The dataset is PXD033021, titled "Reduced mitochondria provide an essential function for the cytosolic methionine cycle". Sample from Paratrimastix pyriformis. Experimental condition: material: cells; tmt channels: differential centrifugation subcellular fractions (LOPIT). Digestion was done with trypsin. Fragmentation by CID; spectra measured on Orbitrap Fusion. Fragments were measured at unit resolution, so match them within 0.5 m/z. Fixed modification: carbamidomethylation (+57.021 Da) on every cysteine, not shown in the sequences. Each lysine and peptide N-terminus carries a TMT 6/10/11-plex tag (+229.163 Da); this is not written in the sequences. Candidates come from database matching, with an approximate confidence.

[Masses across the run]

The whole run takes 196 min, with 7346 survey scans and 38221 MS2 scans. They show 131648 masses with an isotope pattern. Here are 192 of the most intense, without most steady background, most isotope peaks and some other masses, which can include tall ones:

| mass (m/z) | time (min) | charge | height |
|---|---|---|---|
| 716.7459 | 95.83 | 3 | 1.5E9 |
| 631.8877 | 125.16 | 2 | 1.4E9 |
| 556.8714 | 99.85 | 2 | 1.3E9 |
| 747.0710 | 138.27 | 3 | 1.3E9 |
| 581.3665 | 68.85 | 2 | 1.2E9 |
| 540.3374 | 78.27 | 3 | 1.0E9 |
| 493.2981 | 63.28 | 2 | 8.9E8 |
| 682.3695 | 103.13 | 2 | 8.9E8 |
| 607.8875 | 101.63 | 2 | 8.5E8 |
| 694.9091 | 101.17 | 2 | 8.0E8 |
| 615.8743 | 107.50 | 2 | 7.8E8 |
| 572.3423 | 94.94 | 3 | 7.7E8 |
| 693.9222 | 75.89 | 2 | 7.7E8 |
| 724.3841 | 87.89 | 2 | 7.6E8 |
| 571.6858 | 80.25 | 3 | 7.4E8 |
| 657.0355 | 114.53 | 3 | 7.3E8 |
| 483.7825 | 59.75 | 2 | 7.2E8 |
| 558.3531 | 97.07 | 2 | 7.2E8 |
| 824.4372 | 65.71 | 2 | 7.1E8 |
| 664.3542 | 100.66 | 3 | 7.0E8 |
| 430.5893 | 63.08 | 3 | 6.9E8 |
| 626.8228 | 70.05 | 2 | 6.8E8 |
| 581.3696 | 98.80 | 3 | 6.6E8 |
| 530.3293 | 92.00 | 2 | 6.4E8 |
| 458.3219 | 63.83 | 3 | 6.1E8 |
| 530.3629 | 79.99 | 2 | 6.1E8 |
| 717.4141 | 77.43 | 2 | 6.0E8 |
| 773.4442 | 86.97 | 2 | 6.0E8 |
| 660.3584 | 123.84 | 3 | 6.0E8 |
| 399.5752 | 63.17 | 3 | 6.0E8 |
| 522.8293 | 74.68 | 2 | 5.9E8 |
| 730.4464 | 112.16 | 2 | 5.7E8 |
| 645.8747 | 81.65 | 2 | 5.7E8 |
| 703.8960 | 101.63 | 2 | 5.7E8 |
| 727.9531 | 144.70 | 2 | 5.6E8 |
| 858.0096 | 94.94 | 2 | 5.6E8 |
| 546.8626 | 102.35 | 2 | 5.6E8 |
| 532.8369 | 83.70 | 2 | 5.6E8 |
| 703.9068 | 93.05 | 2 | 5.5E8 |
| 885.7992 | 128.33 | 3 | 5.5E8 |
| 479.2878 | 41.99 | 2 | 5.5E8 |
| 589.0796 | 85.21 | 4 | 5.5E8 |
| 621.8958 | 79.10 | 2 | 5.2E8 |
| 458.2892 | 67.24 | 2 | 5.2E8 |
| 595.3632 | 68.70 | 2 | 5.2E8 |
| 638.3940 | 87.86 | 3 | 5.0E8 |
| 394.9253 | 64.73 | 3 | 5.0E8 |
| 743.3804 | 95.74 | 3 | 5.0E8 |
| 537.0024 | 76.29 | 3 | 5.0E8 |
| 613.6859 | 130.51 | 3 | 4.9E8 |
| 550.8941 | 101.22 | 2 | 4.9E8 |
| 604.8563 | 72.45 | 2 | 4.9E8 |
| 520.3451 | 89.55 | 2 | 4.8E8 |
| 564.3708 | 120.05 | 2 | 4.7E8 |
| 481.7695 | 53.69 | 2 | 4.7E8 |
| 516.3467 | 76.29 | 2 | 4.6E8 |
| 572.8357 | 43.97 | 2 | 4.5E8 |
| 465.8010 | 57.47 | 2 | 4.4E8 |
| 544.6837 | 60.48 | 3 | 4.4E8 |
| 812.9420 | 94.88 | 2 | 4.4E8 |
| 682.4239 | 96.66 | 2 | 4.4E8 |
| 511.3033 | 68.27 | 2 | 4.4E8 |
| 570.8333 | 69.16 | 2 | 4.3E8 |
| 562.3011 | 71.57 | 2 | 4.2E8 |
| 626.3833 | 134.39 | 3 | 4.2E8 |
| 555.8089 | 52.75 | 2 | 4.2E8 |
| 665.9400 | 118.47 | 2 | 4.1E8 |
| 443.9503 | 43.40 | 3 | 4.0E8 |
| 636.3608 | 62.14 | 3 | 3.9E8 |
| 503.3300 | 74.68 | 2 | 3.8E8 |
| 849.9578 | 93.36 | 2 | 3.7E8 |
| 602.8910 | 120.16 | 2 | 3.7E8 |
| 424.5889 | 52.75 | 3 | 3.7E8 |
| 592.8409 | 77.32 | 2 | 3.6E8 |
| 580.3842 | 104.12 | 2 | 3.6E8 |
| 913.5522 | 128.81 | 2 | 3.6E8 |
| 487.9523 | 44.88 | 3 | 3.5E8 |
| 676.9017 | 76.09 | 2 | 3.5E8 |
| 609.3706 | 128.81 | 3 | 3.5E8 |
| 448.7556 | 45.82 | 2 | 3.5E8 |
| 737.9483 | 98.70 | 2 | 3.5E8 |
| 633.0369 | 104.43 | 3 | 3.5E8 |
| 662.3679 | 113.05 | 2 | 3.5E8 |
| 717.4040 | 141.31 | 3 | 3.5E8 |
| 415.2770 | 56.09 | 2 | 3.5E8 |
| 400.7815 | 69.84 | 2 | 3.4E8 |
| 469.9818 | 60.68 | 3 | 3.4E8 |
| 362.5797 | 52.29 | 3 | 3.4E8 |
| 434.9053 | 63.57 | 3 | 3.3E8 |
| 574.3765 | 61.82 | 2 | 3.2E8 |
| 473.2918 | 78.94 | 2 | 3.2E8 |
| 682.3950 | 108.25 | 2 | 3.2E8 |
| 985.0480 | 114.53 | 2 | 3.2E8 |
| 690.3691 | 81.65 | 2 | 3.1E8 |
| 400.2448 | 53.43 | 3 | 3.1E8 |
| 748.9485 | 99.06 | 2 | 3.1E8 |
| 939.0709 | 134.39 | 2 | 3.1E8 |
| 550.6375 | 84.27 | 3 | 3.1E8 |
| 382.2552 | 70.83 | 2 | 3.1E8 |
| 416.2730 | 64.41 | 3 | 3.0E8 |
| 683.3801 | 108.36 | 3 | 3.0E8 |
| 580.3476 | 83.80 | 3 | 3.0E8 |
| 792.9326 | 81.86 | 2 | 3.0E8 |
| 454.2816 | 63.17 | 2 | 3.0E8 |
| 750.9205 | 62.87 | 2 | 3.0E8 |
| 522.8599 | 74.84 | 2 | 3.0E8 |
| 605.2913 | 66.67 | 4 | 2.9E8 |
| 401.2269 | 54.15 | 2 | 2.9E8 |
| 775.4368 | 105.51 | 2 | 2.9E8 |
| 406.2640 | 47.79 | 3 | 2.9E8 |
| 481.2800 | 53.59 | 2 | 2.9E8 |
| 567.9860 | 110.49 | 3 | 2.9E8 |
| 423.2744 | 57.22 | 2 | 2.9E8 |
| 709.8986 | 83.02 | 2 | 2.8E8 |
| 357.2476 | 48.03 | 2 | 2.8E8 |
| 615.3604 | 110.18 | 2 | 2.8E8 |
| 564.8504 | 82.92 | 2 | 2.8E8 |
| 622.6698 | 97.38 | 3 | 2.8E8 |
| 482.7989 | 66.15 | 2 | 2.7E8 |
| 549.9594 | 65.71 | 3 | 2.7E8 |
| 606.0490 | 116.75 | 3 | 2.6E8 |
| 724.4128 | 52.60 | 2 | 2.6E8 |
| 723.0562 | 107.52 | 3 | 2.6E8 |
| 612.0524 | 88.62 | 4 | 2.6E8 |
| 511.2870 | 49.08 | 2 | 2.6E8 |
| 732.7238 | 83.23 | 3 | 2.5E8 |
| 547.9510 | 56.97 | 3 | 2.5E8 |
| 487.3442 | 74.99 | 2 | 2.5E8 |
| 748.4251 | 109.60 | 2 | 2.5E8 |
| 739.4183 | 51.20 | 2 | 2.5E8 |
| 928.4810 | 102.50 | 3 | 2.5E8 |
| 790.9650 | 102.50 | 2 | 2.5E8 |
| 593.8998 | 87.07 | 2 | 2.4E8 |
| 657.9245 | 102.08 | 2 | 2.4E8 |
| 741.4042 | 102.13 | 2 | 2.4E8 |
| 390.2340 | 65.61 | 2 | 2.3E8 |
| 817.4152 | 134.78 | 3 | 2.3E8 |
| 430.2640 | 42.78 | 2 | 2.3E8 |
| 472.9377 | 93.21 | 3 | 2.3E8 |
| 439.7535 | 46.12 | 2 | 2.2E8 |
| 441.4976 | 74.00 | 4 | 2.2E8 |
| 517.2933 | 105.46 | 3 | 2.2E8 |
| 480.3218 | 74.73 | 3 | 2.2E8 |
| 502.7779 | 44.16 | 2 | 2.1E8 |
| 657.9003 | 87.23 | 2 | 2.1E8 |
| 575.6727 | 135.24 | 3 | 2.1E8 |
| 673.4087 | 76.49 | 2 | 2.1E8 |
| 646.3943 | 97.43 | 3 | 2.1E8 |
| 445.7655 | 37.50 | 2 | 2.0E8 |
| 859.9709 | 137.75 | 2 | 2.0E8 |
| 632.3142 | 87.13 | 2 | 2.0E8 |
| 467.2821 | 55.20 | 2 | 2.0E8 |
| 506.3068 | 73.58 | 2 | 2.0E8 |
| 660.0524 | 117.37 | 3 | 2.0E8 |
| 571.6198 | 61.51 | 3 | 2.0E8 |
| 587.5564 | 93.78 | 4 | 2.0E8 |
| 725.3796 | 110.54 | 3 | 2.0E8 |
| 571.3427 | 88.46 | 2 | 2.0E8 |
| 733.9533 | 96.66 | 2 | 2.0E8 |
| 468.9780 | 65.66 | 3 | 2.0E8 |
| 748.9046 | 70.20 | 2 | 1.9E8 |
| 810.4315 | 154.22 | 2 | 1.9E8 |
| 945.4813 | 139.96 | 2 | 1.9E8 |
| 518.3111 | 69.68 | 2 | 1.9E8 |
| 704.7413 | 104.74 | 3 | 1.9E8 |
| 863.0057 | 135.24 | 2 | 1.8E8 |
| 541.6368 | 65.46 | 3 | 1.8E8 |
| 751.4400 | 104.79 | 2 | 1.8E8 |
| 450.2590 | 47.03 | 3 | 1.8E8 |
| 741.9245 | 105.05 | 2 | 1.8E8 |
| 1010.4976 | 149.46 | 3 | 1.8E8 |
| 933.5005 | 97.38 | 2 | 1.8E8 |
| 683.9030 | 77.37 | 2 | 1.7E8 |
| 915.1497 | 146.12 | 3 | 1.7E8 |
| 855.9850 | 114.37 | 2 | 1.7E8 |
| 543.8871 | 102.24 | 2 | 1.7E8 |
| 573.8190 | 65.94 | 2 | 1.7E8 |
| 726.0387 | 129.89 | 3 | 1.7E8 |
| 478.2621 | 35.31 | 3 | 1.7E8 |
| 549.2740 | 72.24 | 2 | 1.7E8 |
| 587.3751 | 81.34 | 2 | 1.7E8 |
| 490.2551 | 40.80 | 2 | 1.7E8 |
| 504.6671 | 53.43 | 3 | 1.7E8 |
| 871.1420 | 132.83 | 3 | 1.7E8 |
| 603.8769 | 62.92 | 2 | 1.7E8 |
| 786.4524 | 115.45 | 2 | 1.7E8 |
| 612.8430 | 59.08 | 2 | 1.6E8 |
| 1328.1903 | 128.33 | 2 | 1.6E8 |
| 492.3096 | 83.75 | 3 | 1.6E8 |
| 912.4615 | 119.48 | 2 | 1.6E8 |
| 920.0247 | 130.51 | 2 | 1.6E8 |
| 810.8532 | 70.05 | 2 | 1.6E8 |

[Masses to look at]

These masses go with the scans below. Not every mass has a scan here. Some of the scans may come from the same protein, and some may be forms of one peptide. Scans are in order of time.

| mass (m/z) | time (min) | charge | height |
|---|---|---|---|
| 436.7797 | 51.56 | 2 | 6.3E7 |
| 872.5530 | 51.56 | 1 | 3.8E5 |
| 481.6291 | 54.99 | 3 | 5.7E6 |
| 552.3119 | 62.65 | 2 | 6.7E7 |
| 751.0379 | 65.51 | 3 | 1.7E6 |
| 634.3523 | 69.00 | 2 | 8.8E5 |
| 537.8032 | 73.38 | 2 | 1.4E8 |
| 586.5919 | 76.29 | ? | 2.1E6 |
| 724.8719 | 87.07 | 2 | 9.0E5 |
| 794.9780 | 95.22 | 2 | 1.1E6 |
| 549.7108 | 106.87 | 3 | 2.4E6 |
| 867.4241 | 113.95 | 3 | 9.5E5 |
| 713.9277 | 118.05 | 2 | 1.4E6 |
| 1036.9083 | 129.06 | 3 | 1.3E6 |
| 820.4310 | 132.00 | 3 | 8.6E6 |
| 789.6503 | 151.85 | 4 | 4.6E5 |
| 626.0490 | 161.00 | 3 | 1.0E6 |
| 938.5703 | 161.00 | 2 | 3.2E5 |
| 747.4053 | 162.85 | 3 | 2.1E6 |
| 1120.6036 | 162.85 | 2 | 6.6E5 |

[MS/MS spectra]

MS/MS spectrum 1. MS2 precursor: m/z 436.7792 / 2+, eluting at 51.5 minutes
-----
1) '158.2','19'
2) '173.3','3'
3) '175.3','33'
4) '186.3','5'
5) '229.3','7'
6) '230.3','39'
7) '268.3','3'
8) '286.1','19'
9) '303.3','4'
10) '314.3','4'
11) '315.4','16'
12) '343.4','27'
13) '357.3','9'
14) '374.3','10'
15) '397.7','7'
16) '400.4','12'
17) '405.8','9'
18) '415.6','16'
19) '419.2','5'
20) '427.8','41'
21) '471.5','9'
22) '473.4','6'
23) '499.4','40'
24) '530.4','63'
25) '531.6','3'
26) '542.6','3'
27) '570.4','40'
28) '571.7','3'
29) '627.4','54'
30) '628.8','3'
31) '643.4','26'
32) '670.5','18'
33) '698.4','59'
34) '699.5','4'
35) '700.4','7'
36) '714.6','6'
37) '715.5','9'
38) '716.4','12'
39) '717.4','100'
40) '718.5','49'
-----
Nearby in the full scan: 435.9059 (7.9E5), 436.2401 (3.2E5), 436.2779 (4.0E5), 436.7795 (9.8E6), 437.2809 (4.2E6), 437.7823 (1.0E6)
Assignment: LGVAGAR
P(correct): 0.90
Labelled peaks: y1 +R (175.3), y3 +GA (303.3), y4 +A (374.3), y5 +V (473.4), y6 +G (530.4), b1 +L (343.4), b2 +G (400.4), b3 +V (499.4), b4 +A (570.4), b5 +G (627.4), b6 +A (698.4), y1-NH3 (158.2), y2-NH3 (229.3), y3-NH3 (286.1), y4-NH3 (357.3), a1 (315.4), a3 (471.5), a6 (670.5), precursor-H2O++ (427.8), b6 13C (699.5)

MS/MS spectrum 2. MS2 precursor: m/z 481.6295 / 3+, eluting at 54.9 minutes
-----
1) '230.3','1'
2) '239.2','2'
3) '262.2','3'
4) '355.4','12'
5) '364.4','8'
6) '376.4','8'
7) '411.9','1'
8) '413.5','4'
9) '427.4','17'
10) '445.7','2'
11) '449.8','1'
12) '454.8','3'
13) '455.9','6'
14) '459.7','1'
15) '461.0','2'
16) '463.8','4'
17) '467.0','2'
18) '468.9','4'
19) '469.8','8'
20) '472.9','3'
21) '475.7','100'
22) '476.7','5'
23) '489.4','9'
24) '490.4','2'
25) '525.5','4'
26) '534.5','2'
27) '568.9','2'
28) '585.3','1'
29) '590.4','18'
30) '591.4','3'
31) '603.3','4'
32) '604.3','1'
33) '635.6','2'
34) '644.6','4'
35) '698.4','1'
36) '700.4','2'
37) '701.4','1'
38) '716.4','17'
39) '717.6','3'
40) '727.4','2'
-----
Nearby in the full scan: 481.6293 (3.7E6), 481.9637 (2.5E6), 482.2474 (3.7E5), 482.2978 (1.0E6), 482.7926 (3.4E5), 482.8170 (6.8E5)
Assignment: ANSTLHTLK
P(correct): 0.80
Labelled peaks: y1 +K (376.4), y2 +L (489.4), y3 +T (590.4), y4 +H (727.4), y4++ (364.4), b4 (603.3), b5 +L (716.4), b6++ +H (427.4), y4-H2O++ (355.4), b7-H2O++ (468.9), precursor-H2O+++ (475.7), y2 13C (490.4), y3 13C (591.4), b4 13C (604.3), b5 13C (717.6)

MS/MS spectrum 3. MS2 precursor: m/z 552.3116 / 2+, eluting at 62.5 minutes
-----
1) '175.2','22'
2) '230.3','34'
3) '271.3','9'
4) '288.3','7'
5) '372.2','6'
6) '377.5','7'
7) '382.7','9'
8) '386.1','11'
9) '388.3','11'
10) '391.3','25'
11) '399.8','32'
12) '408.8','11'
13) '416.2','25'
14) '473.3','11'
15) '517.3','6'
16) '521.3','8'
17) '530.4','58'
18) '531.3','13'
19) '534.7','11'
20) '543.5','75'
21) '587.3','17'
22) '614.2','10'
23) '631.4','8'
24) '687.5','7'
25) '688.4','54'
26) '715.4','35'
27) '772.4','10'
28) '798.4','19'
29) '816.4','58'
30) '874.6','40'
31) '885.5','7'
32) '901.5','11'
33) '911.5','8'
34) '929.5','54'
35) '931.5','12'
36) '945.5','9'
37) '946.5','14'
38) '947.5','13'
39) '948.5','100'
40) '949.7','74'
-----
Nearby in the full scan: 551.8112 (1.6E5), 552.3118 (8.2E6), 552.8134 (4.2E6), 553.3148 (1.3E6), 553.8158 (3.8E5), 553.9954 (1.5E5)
Assignment: WGNQTLR
P(correct): 0.99
Labelled peaks: y1 +R (175.2), y2 +L (288.3), y4 +QT (517.3), y5 +N (631.4), y6 +G (688.4), b1 +W (416.2), b2 +G (473.3), b3 +N (587.3), b4 +Q (715.4), b5 +T (816.4), b6 +L (929.5), y2-NH3 (271.3), y3-NH3 (372.2), y5-NH3 (614.2), b5-H2O (798.4), b6-H2O (911.5), a1 (388.3), a4 (687.5), a6 (901.5), precursor-H2O++ (543.5)

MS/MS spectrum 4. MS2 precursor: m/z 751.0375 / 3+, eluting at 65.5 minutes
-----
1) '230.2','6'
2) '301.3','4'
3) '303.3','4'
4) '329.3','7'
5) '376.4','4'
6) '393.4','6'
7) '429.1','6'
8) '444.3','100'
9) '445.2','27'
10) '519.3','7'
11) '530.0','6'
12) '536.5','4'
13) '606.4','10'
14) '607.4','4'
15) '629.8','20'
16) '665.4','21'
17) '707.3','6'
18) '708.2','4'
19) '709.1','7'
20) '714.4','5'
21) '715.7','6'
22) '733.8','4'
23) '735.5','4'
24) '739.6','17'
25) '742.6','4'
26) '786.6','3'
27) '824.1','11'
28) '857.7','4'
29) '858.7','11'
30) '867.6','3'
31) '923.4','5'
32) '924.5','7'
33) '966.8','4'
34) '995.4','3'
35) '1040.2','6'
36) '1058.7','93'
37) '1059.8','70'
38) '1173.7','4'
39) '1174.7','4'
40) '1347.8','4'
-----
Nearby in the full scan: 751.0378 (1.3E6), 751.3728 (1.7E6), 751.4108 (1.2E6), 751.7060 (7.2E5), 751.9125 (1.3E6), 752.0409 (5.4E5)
Assignment: TAAAAVAAQSDAASETSSEGAR
P(correct): 0.90
Labelled peaks: y5 (519.3), y6 +S (606.4), y7 +T (707.3), y9 +SE (923.4), y15++ (733.8), b6 (714.4), y6 13C (607.4)

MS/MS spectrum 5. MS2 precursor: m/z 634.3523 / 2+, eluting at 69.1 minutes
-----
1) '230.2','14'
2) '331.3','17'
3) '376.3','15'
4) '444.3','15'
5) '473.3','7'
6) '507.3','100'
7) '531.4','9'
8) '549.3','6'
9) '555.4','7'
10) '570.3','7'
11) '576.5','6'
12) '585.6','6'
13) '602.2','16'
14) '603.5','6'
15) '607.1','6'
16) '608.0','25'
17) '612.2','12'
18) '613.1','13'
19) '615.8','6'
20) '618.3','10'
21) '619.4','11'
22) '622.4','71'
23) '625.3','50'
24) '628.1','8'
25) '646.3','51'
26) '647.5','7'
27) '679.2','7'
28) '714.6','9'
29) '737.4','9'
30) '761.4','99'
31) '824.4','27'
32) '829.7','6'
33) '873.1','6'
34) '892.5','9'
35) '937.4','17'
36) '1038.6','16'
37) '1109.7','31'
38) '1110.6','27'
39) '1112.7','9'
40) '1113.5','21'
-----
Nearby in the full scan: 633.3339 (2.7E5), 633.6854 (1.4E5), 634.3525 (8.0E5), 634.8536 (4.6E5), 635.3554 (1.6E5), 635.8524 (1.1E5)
Assignment: TISDDMK
P(correct): 0.99
Labelled peaks: y1 +K (376.3), y2 +M (507.3), y3 +D (622.4), y4 +D (737.4), y5 +S (824.4), y6 +I (937.4), b1 +T (331.3), b2 +I (444.3), b3 +S (531.4), b4 +D (646.3), b5 +D (761.4), b6 +M (892.5), a4 (618.3), precursor-H2O++ (625.3)

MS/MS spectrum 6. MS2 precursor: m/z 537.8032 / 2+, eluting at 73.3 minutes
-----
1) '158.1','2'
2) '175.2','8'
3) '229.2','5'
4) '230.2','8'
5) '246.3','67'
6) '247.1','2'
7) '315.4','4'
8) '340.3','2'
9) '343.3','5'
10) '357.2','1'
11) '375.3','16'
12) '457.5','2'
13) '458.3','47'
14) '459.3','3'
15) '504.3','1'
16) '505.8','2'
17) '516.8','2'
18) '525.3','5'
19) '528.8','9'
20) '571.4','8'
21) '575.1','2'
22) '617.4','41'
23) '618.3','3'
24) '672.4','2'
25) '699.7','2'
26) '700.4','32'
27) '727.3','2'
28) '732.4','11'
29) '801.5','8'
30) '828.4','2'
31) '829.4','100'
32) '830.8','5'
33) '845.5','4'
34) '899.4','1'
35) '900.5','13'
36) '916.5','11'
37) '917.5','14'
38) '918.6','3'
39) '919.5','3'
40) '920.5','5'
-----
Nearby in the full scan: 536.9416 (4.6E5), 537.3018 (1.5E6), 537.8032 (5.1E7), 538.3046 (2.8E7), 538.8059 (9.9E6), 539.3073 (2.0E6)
Assignment: LDLEEAR
P(correct): 0.99
Labelled peaks: y1 +R (175.2), y2 +A (246.3), y3 +E (375.3), y5 +LE (617.4), y6 +D (732.4), b1 +L (343.3), b2 +D (458.3), b3 +L (571.4), b4 +E (700.4), b5 +E (829.4), b6 +A (900.5), y1-NH3 (158.1), y2-NH3 (229.2), y3-H2O (357.2), a1 (315.4), a4 (672.4), a5 (801.5), precursor-H2O++ (528.8), b2 13C (459.3), y5 13C (618.3)

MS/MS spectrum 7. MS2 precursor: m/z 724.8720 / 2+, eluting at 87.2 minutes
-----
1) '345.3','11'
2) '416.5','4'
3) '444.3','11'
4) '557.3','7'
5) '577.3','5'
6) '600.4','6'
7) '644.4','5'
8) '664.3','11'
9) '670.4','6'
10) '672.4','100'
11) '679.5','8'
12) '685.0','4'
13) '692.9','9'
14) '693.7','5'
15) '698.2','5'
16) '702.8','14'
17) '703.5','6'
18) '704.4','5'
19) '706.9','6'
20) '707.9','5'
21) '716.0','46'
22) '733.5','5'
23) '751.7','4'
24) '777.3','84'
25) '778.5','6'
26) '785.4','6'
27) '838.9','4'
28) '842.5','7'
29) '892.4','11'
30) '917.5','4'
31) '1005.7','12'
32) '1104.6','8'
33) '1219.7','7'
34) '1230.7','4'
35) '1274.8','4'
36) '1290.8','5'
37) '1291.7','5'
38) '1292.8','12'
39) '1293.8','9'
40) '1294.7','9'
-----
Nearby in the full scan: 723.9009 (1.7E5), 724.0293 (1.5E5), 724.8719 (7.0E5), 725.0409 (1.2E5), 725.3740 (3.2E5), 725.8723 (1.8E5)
Assignment: DVLDIGCNTGR
P(correct): 0.99
Labelled peaks: y6 (664.3), y7 +I (777.3), y8 +D (892.4), y9 +L (1005.7), y10 +V (1104.6), b1 +D (345.3), b2 +V (444.3), b3 +L (557.3), b4 +D (672.4), b5 +I (785.4), b6 +G (842.5), a4 (644.4), precursor-H2O++ (716.0), y7 13C (778.5)

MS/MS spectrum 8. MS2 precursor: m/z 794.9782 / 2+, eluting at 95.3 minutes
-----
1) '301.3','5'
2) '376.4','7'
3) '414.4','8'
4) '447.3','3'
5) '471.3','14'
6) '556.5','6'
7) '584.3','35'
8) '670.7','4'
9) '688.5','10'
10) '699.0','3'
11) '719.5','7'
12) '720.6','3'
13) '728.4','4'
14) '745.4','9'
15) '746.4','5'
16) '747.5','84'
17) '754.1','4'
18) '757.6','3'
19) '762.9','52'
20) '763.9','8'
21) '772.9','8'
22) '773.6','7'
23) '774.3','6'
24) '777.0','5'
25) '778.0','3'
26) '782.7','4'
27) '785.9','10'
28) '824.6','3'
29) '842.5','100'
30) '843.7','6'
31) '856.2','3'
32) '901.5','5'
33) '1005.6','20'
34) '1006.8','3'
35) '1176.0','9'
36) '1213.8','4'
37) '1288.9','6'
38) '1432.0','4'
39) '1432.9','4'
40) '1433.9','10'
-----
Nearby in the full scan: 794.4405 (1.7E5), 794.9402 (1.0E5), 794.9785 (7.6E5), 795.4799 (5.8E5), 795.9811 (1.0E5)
Assignment: ALGLYPGPGSAK
P(correct): 0.99
Labelled peaks: y1 +K (376.4), y2 +A (447.3), y5 +PGS (688.5), y6 +G (745.4), y7 +P (842.5), y8 +Y (1005.6), y10 +GL (1176.0), y11 +L (1288.9), b1 +A (301.3), b2 +L (414.4), b3 +G (471.3), b4 +L (584.3), b5 +Y (747.5), b7 +PG (901.5), b11 (1213.8), y6-NH3 (728.4), y7-H2O (824.6), a4 (556.5), a5 (719.5), precursor-H2O++ (785.9), y6 13C (746.4), y7 13C (843.7), y8 13C (1006.8)

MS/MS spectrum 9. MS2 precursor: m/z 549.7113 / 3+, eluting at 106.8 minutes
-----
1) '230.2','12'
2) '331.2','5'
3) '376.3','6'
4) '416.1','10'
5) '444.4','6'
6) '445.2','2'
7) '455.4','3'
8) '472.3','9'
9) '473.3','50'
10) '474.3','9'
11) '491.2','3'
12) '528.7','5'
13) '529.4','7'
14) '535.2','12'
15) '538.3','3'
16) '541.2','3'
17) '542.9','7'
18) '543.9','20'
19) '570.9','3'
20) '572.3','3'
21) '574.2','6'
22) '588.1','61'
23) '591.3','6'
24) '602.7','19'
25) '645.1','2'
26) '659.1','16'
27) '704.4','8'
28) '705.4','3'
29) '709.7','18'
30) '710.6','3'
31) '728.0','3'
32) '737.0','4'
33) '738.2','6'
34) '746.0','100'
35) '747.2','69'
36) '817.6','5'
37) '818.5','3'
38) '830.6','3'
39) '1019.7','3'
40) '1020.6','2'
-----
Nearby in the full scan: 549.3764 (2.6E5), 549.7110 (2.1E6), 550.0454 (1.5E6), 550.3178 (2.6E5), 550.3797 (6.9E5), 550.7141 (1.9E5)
Assignment: TLFLLKPK
P(correct): 0.90
Labelled peaks: y1 +K (376.3), y2 +P (473.3), y3 +K (830.6), y3++ (416.1), y4++ +L (472.3), y6++ +FL (602.7), y7++ +L (659.1), b1 +T (331.2), b2 +L (444.4), b3 +F (591.3), b4 +L (704.4), b5 +L (817.6), b6++ +K (588.1), y2-H2O (455.4), precursor-H2O+++ (543.9), y2 13C (474.3), b4 13C (705.4), b5 13C (818.5)

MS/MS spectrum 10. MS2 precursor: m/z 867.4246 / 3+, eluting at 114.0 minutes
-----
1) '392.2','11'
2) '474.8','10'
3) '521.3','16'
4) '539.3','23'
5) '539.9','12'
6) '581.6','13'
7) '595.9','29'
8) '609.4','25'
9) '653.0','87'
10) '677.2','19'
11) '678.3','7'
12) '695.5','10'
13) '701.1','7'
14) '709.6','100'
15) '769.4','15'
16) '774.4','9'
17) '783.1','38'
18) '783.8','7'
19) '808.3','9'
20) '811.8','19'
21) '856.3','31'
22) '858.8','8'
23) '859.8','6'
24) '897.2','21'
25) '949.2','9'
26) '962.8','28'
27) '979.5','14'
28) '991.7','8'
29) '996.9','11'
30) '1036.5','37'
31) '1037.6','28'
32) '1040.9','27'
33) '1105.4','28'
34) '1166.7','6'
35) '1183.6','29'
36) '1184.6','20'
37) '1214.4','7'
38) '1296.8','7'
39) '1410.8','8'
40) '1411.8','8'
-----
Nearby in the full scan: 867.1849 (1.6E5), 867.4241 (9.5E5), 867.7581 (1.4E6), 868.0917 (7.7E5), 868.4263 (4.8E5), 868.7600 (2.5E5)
Assignment: GANHPLEELNLFGNGMGVEGCR
P(correct): 0.99
Labelled peaks: y3 +GCR (392.2), y4 +E (521.3), y6 +GV (677.2), y7 +M (808.3), y9 +NG (979.5), y10 +G (1036.5), y11 +F (1183.6), y12 +L (1296.8), y18++ (996.9), b4 (609.4), b7++ +PLE (474.8), b8++ +E (539.3), b9++ +L (595.9), b10++ +N (653.0), b11++ +L (709.6), b12++ +F (783.1), b13++ +G (811.8), b15++ +NG (897.2), b16++ +M (962.8), b18++ +GV (1040.9), b19++ +E (1105.4), b12-NH3++ or b12-H2O++ (774.4), y6 13C (678.3), y10 13C (1037.6), y11 13C (1184.6)

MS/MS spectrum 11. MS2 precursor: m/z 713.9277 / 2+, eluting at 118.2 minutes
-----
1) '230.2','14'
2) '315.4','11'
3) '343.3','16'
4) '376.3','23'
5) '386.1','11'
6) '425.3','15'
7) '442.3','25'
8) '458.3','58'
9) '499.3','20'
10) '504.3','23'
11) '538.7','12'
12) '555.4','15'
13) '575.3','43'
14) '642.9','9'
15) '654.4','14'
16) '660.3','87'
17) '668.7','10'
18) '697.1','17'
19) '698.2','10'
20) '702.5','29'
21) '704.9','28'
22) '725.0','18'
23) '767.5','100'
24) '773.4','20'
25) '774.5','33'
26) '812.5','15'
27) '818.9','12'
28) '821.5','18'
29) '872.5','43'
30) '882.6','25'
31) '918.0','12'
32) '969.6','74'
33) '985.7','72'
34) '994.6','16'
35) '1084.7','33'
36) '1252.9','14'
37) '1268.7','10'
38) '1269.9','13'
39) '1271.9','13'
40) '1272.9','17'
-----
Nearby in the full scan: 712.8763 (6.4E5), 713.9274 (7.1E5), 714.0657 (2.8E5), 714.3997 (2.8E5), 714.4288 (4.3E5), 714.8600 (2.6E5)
Assignment: IDSDLVLPAVR
P(correct): 0.99
Labelled peaks: y4 (442.3), y5 +L (555.4), y6 +V (654.4), y7 +L (767.5), y8 +D (882.6), y9 +S (969.6), y10 +D (1084.7), b1 +I (343.3), b2 +D (458.3), b4 +SD (660.3), b5 +L (773.4), b6 +V (872.5), b7 +L (985.7), b10 +PAV (1252.9), y4-NH3 (425.3), a1 (315.4), precursor-H2O++ (704.9)

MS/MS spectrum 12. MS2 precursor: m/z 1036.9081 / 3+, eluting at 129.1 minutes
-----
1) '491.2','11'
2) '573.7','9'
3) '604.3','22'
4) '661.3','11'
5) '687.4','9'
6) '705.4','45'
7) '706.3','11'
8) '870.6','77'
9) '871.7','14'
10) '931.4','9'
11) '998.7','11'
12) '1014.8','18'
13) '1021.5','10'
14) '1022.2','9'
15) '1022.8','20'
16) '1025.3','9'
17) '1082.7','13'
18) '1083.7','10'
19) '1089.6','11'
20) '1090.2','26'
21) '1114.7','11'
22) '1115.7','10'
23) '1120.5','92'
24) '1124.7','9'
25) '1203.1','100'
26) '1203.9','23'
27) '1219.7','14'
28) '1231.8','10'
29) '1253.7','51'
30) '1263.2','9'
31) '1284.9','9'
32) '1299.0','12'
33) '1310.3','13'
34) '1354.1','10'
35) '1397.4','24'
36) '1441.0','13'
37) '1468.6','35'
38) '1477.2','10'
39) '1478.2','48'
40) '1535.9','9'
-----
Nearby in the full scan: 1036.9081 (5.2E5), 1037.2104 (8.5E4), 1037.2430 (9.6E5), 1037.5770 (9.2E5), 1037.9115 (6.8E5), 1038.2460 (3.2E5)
Assignment: SSSLTPQ(+0.98)SGAIVGGLLATRPDVVSAPIER
P(correct): 0.75
Labelled peaks: y8 (870.6), y10 +PD (1082.7), y22++ (1089.6), y24++ +PQ(+0.98) (1203.1), b3 +SSS (491.2), b4 +L (604.3), b5 +T (705.4), b21++ (1120.5), b24++ +VVS (1263.2), b5-H2O (687.4), y25++ or b24-H2O++ (1253.7), b5 13C (706.3), y8 13C (871.7), y10 13C (1083.7)

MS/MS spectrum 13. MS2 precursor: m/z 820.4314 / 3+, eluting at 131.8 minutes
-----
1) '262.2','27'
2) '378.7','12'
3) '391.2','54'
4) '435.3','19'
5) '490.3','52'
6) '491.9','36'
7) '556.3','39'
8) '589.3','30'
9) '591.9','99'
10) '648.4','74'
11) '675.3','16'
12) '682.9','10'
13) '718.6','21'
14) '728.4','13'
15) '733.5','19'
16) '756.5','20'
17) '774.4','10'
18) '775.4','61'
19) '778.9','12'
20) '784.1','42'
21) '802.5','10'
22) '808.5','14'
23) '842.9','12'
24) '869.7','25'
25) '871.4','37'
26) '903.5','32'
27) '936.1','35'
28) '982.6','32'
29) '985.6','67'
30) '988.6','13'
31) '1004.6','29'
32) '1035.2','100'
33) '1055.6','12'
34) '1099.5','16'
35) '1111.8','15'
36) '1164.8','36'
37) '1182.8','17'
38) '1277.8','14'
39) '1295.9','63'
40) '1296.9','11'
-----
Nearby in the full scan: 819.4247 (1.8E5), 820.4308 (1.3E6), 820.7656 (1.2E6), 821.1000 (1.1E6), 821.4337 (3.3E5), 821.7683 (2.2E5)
Assignment: QAGAQALIEAICTQGEVVESR
P(correct): 0.99
Labelled peaks: y2 +SR (262.2), y3 +E (391.2), y4 +V (490.3), y5 +V (589.3), y6 +E (718.6), y7 +G (775.4), y8 +Q (903.5), y9 +T (1004.6), y12++ +AIC (675.3), b6 (756.5), b7 +L (869.7), b7++ (435.3), b8 +I (982.6), b9 +E (1111.8), b10 +A (1182.8), b10++ (591.9), b11 +I (1295.9), b11++ (648.4), b13++ +CT (778.9), b14++ +Q (842.9), b15++ +G (871.4), b16++ +E (936.1), b17++ +V (985.6), b18++ +V (1035.2), b19++ +E (1099.5), b12++ or a6 (728.4), y11 or b11-H2O (1277.8), b11 13C (1296.9)

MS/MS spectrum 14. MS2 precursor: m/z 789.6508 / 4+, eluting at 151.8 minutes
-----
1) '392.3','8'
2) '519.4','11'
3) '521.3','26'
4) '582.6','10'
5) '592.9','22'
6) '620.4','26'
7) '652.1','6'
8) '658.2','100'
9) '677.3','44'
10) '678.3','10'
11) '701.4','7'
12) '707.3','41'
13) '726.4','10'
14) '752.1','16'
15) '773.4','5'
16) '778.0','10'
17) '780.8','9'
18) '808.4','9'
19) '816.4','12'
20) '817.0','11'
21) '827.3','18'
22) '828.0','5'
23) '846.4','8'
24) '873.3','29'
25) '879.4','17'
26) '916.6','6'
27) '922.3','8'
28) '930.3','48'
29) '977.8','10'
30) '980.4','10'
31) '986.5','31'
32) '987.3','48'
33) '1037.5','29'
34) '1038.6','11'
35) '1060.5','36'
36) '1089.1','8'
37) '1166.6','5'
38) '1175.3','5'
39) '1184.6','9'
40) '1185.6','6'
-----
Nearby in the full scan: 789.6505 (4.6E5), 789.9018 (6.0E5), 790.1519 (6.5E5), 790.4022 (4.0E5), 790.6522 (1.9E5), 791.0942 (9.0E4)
Against scan 10, this peptide measures about 555.32 Da heavier. Recurring here: that scan's y3, y4, y6 and y7. Shifted by that mass, divided by the ion's charge: that scan's b7++ to 752.1 (b13++ here), b9++ to 873.3 (b15++ here), b10++ to 930.3 (b16++ here), b12++ to 1060.5 (b18++ here), b13++ to 1089.1 (b19++ here).
Assignment: SIAAVLGANHPLEELNLFGN(+0.98)GMGVEGCR
P(correct): 0.80
Labelled peaks: y3 +GCR (392.3), y4 +E (521.3), y5 +V (620.4), y6 +G (677.3), y7 +M (808.4), y9 +N(+0.98)G (980.4), y10 +G (1037.5), y10++ (519.4), y11 +F (1184.6), y11++ (592.9), y15++ (827.3), b10++ (582.6), b13++ +PLE (752.1), b14++ +E (816.4), b15++ +L (873.3), b16++ +N (930.3), b17++ +L (986.5), b18++ +F (1060.5), b19++ +G (1089.1), b17-H2O++ (977.8), y6 13C (678.3), y10 13C (1038.6), y11 13C (1185.6)

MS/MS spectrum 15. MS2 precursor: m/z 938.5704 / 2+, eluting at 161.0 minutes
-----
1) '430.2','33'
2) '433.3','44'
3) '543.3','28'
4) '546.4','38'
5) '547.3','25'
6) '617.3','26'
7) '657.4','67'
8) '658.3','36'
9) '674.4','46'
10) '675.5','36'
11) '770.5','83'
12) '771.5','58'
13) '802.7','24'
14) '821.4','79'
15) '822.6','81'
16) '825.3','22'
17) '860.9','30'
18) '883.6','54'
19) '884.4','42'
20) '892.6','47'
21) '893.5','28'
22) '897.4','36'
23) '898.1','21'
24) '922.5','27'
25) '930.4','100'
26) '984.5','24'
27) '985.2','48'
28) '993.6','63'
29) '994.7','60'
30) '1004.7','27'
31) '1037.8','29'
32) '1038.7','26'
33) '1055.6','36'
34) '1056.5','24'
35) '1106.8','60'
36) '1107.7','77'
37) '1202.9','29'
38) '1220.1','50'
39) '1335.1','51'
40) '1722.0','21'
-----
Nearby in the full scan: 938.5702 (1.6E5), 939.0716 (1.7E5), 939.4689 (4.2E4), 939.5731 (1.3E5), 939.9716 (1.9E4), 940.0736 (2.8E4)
Assignment: EALNILTAFGALGK
P(correct): 0.99
Labelled peaks: y2 +GK (433.3), y3 +L (546.4), y4 +A (617.3), y5 +G (674.4), y6 +F (821.4), y7 +A (892.6), y8 +T (993.6), y9 +L (1106.8), b2 +EA (430.2), b3 +L (543.3), b4 +N (657.4), b5 +I (770.5), b6 +L (883.6), b7 +T (984.5), b8 +A (1055.6), b4 13C (658.3), y7 13C (893.5), b8 13C (1056.5)

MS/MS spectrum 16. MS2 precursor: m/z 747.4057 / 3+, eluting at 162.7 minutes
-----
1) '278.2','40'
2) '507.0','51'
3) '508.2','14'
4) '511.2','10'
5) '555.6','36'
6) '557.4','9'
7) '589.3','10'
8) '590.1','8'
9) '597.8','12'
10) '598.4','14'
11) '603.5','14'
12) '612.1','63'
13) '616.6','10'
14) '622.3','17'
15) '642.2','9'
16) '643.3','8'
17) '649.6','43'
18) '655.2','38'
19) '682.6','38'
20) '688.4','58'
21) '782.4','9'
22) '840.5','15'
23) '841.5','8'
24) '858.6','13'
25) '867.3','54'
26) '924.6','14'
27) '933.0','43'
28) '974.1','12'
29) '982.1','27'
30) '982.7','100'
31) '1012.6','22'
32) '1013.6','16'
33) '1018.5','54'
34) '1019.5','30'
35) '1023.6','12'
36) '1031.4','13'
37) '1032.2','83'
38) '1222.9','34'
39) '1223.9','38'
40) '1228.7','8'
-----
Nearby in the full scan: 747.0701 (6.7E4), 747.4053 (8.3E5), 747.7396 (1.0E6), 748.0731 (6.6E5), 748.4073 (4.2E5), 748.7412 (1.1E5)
Assignment: TLLLNNNPIPNEGIMVVC
P(correct): 0.90
Labelled peaks: y2 +VC (278.2), y9 (1018.5), y11 +PI (1228.7), b3 +TLL (557.4), b7 (1012.6), b7++ (507.0), b8++ +P (555.6), b9 +I (1222.9), b9++ (612.1), b12++ +PNE (782.4), b14++ +GI (867.3), b15++ +M (933.0), b16++ +V (982.1), b17++ +V (1031.4), b7 13C (1013.6), y9 13C (1019.5)

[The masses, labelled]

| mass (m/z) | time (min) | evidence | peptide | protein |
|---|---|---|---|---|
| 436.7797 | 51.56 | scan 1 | LGVAGAR | Ubiquitinconjugating enzyme subfamily protein (A0ABQ8UK41) |
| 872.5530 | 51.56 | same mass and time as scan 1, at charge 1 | LGVAGAR | Ubiquitinconjugating enzyme subfamily protein (A0ABQ8UK41) |
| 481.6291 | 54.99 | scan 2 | ANSTLHTLK (uncertain) | Ubiquitinconjugating enzyme subfamily protein (A0ABQ8UK41), if the peptide is right |
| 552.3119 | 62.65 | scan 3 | WGNQTLR | Ubiquitinconjugating enzyme subfamily protein (A0ABQ8UK41) |
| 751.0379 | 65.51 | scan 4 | TAAAAVAAQSDAASETSSEGAR | Ubiquitinconjugating enzyme subfamily protein (A0ABQ8UK41) |
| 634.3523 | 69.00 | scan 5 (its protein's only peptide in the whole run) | TISDDMK | Phosphatidylinositol glycan (A0ABQ8U6F7) (rests on one peptide) |
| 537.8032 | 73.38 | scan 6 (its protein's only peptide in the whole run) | LDLEEAR | Chromosome segregation protein SMC (A0ABQ8UN52) (rests on one peptide) |
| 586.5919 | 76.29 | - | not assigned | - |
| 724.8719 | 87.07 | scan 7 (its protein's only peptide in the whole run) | DVLDIGCNTGR | RNA methyltransferase (A0ABQ8US94) (rests on one peptide) |
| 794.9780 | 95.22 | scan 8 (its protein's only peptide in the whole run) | ALGLYPGPGSAK | Uncharacterized protein (A0ABQ8UVR0) (rests on one peptide) |
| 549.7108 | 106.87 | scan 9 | TLFLLKPK | - |
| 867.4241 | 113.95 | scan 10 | GANHPLEELNLFGNGMGVEGCR | Ubiquitinconjugating enzyme subfamily protein (A0ABQ8UK41) |
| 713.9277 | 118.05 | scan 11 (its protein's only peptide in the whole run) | IDSDLVLPAVR | DNA topoisomerase (A0ABQ8UNE0) (rests on one peptide) |
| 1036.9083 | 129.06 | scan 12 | SSSLTPQ(+0.98)SGAIVGGLLATRPDVVSAPIER (uncertain) | Ubiquitinconjugating enzyme subfamily protein (A0ABQ8UK41), if the peptide is right |
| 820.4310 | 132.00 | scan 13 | QAGAQALIEAICTQGEVVESR | Ubiquitinconjugating enzyme subfamily protein (A0ABQ8UK41) |
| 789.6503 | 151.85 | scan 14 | SIAAVLGANHPLEELNLFGN(+0.98)GMGVEGCR (uncertain) | Ubiquitinconjugating enzyme subfamily protein (A0ABQ8UK41), if the peptide is right |
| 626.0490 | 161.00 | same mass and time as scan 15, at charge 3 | EALNILTAFGALGK | Small RNA degrading nuclease 5 (A0ABQ8U8G2) |
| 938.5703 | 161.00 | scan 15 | EALNILTAFGALGK | Small RNA degrading nuclease 5 (A0ABQ8U8G2) |
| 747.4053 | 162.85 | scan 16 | TLLLNNNPIPNEGIMVVC | Ubiquitinconjugating enzyme subfamily protein (A0ABQ8UK41) |
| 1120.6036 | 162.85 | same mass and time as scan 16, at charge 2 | TLLLNNNPIPNEGIMVVC | Ubiquitinconjugating enzyme subfamily protein (A0ABQ8UK41) |

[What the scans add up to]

- Scans 1, 3, 4, 10, 13 and 16: 6 peptides of Ubiquitinconjugating enzyme subfamily protein (PAPYR_6789, A0ABQ8UK41). These scans cover residues 1153-1159, 1166-1187, 1239-1259, 1270-1291 and 1293-1317 of its 1479 residues. Scans 2, 12 and 14 may belong here too.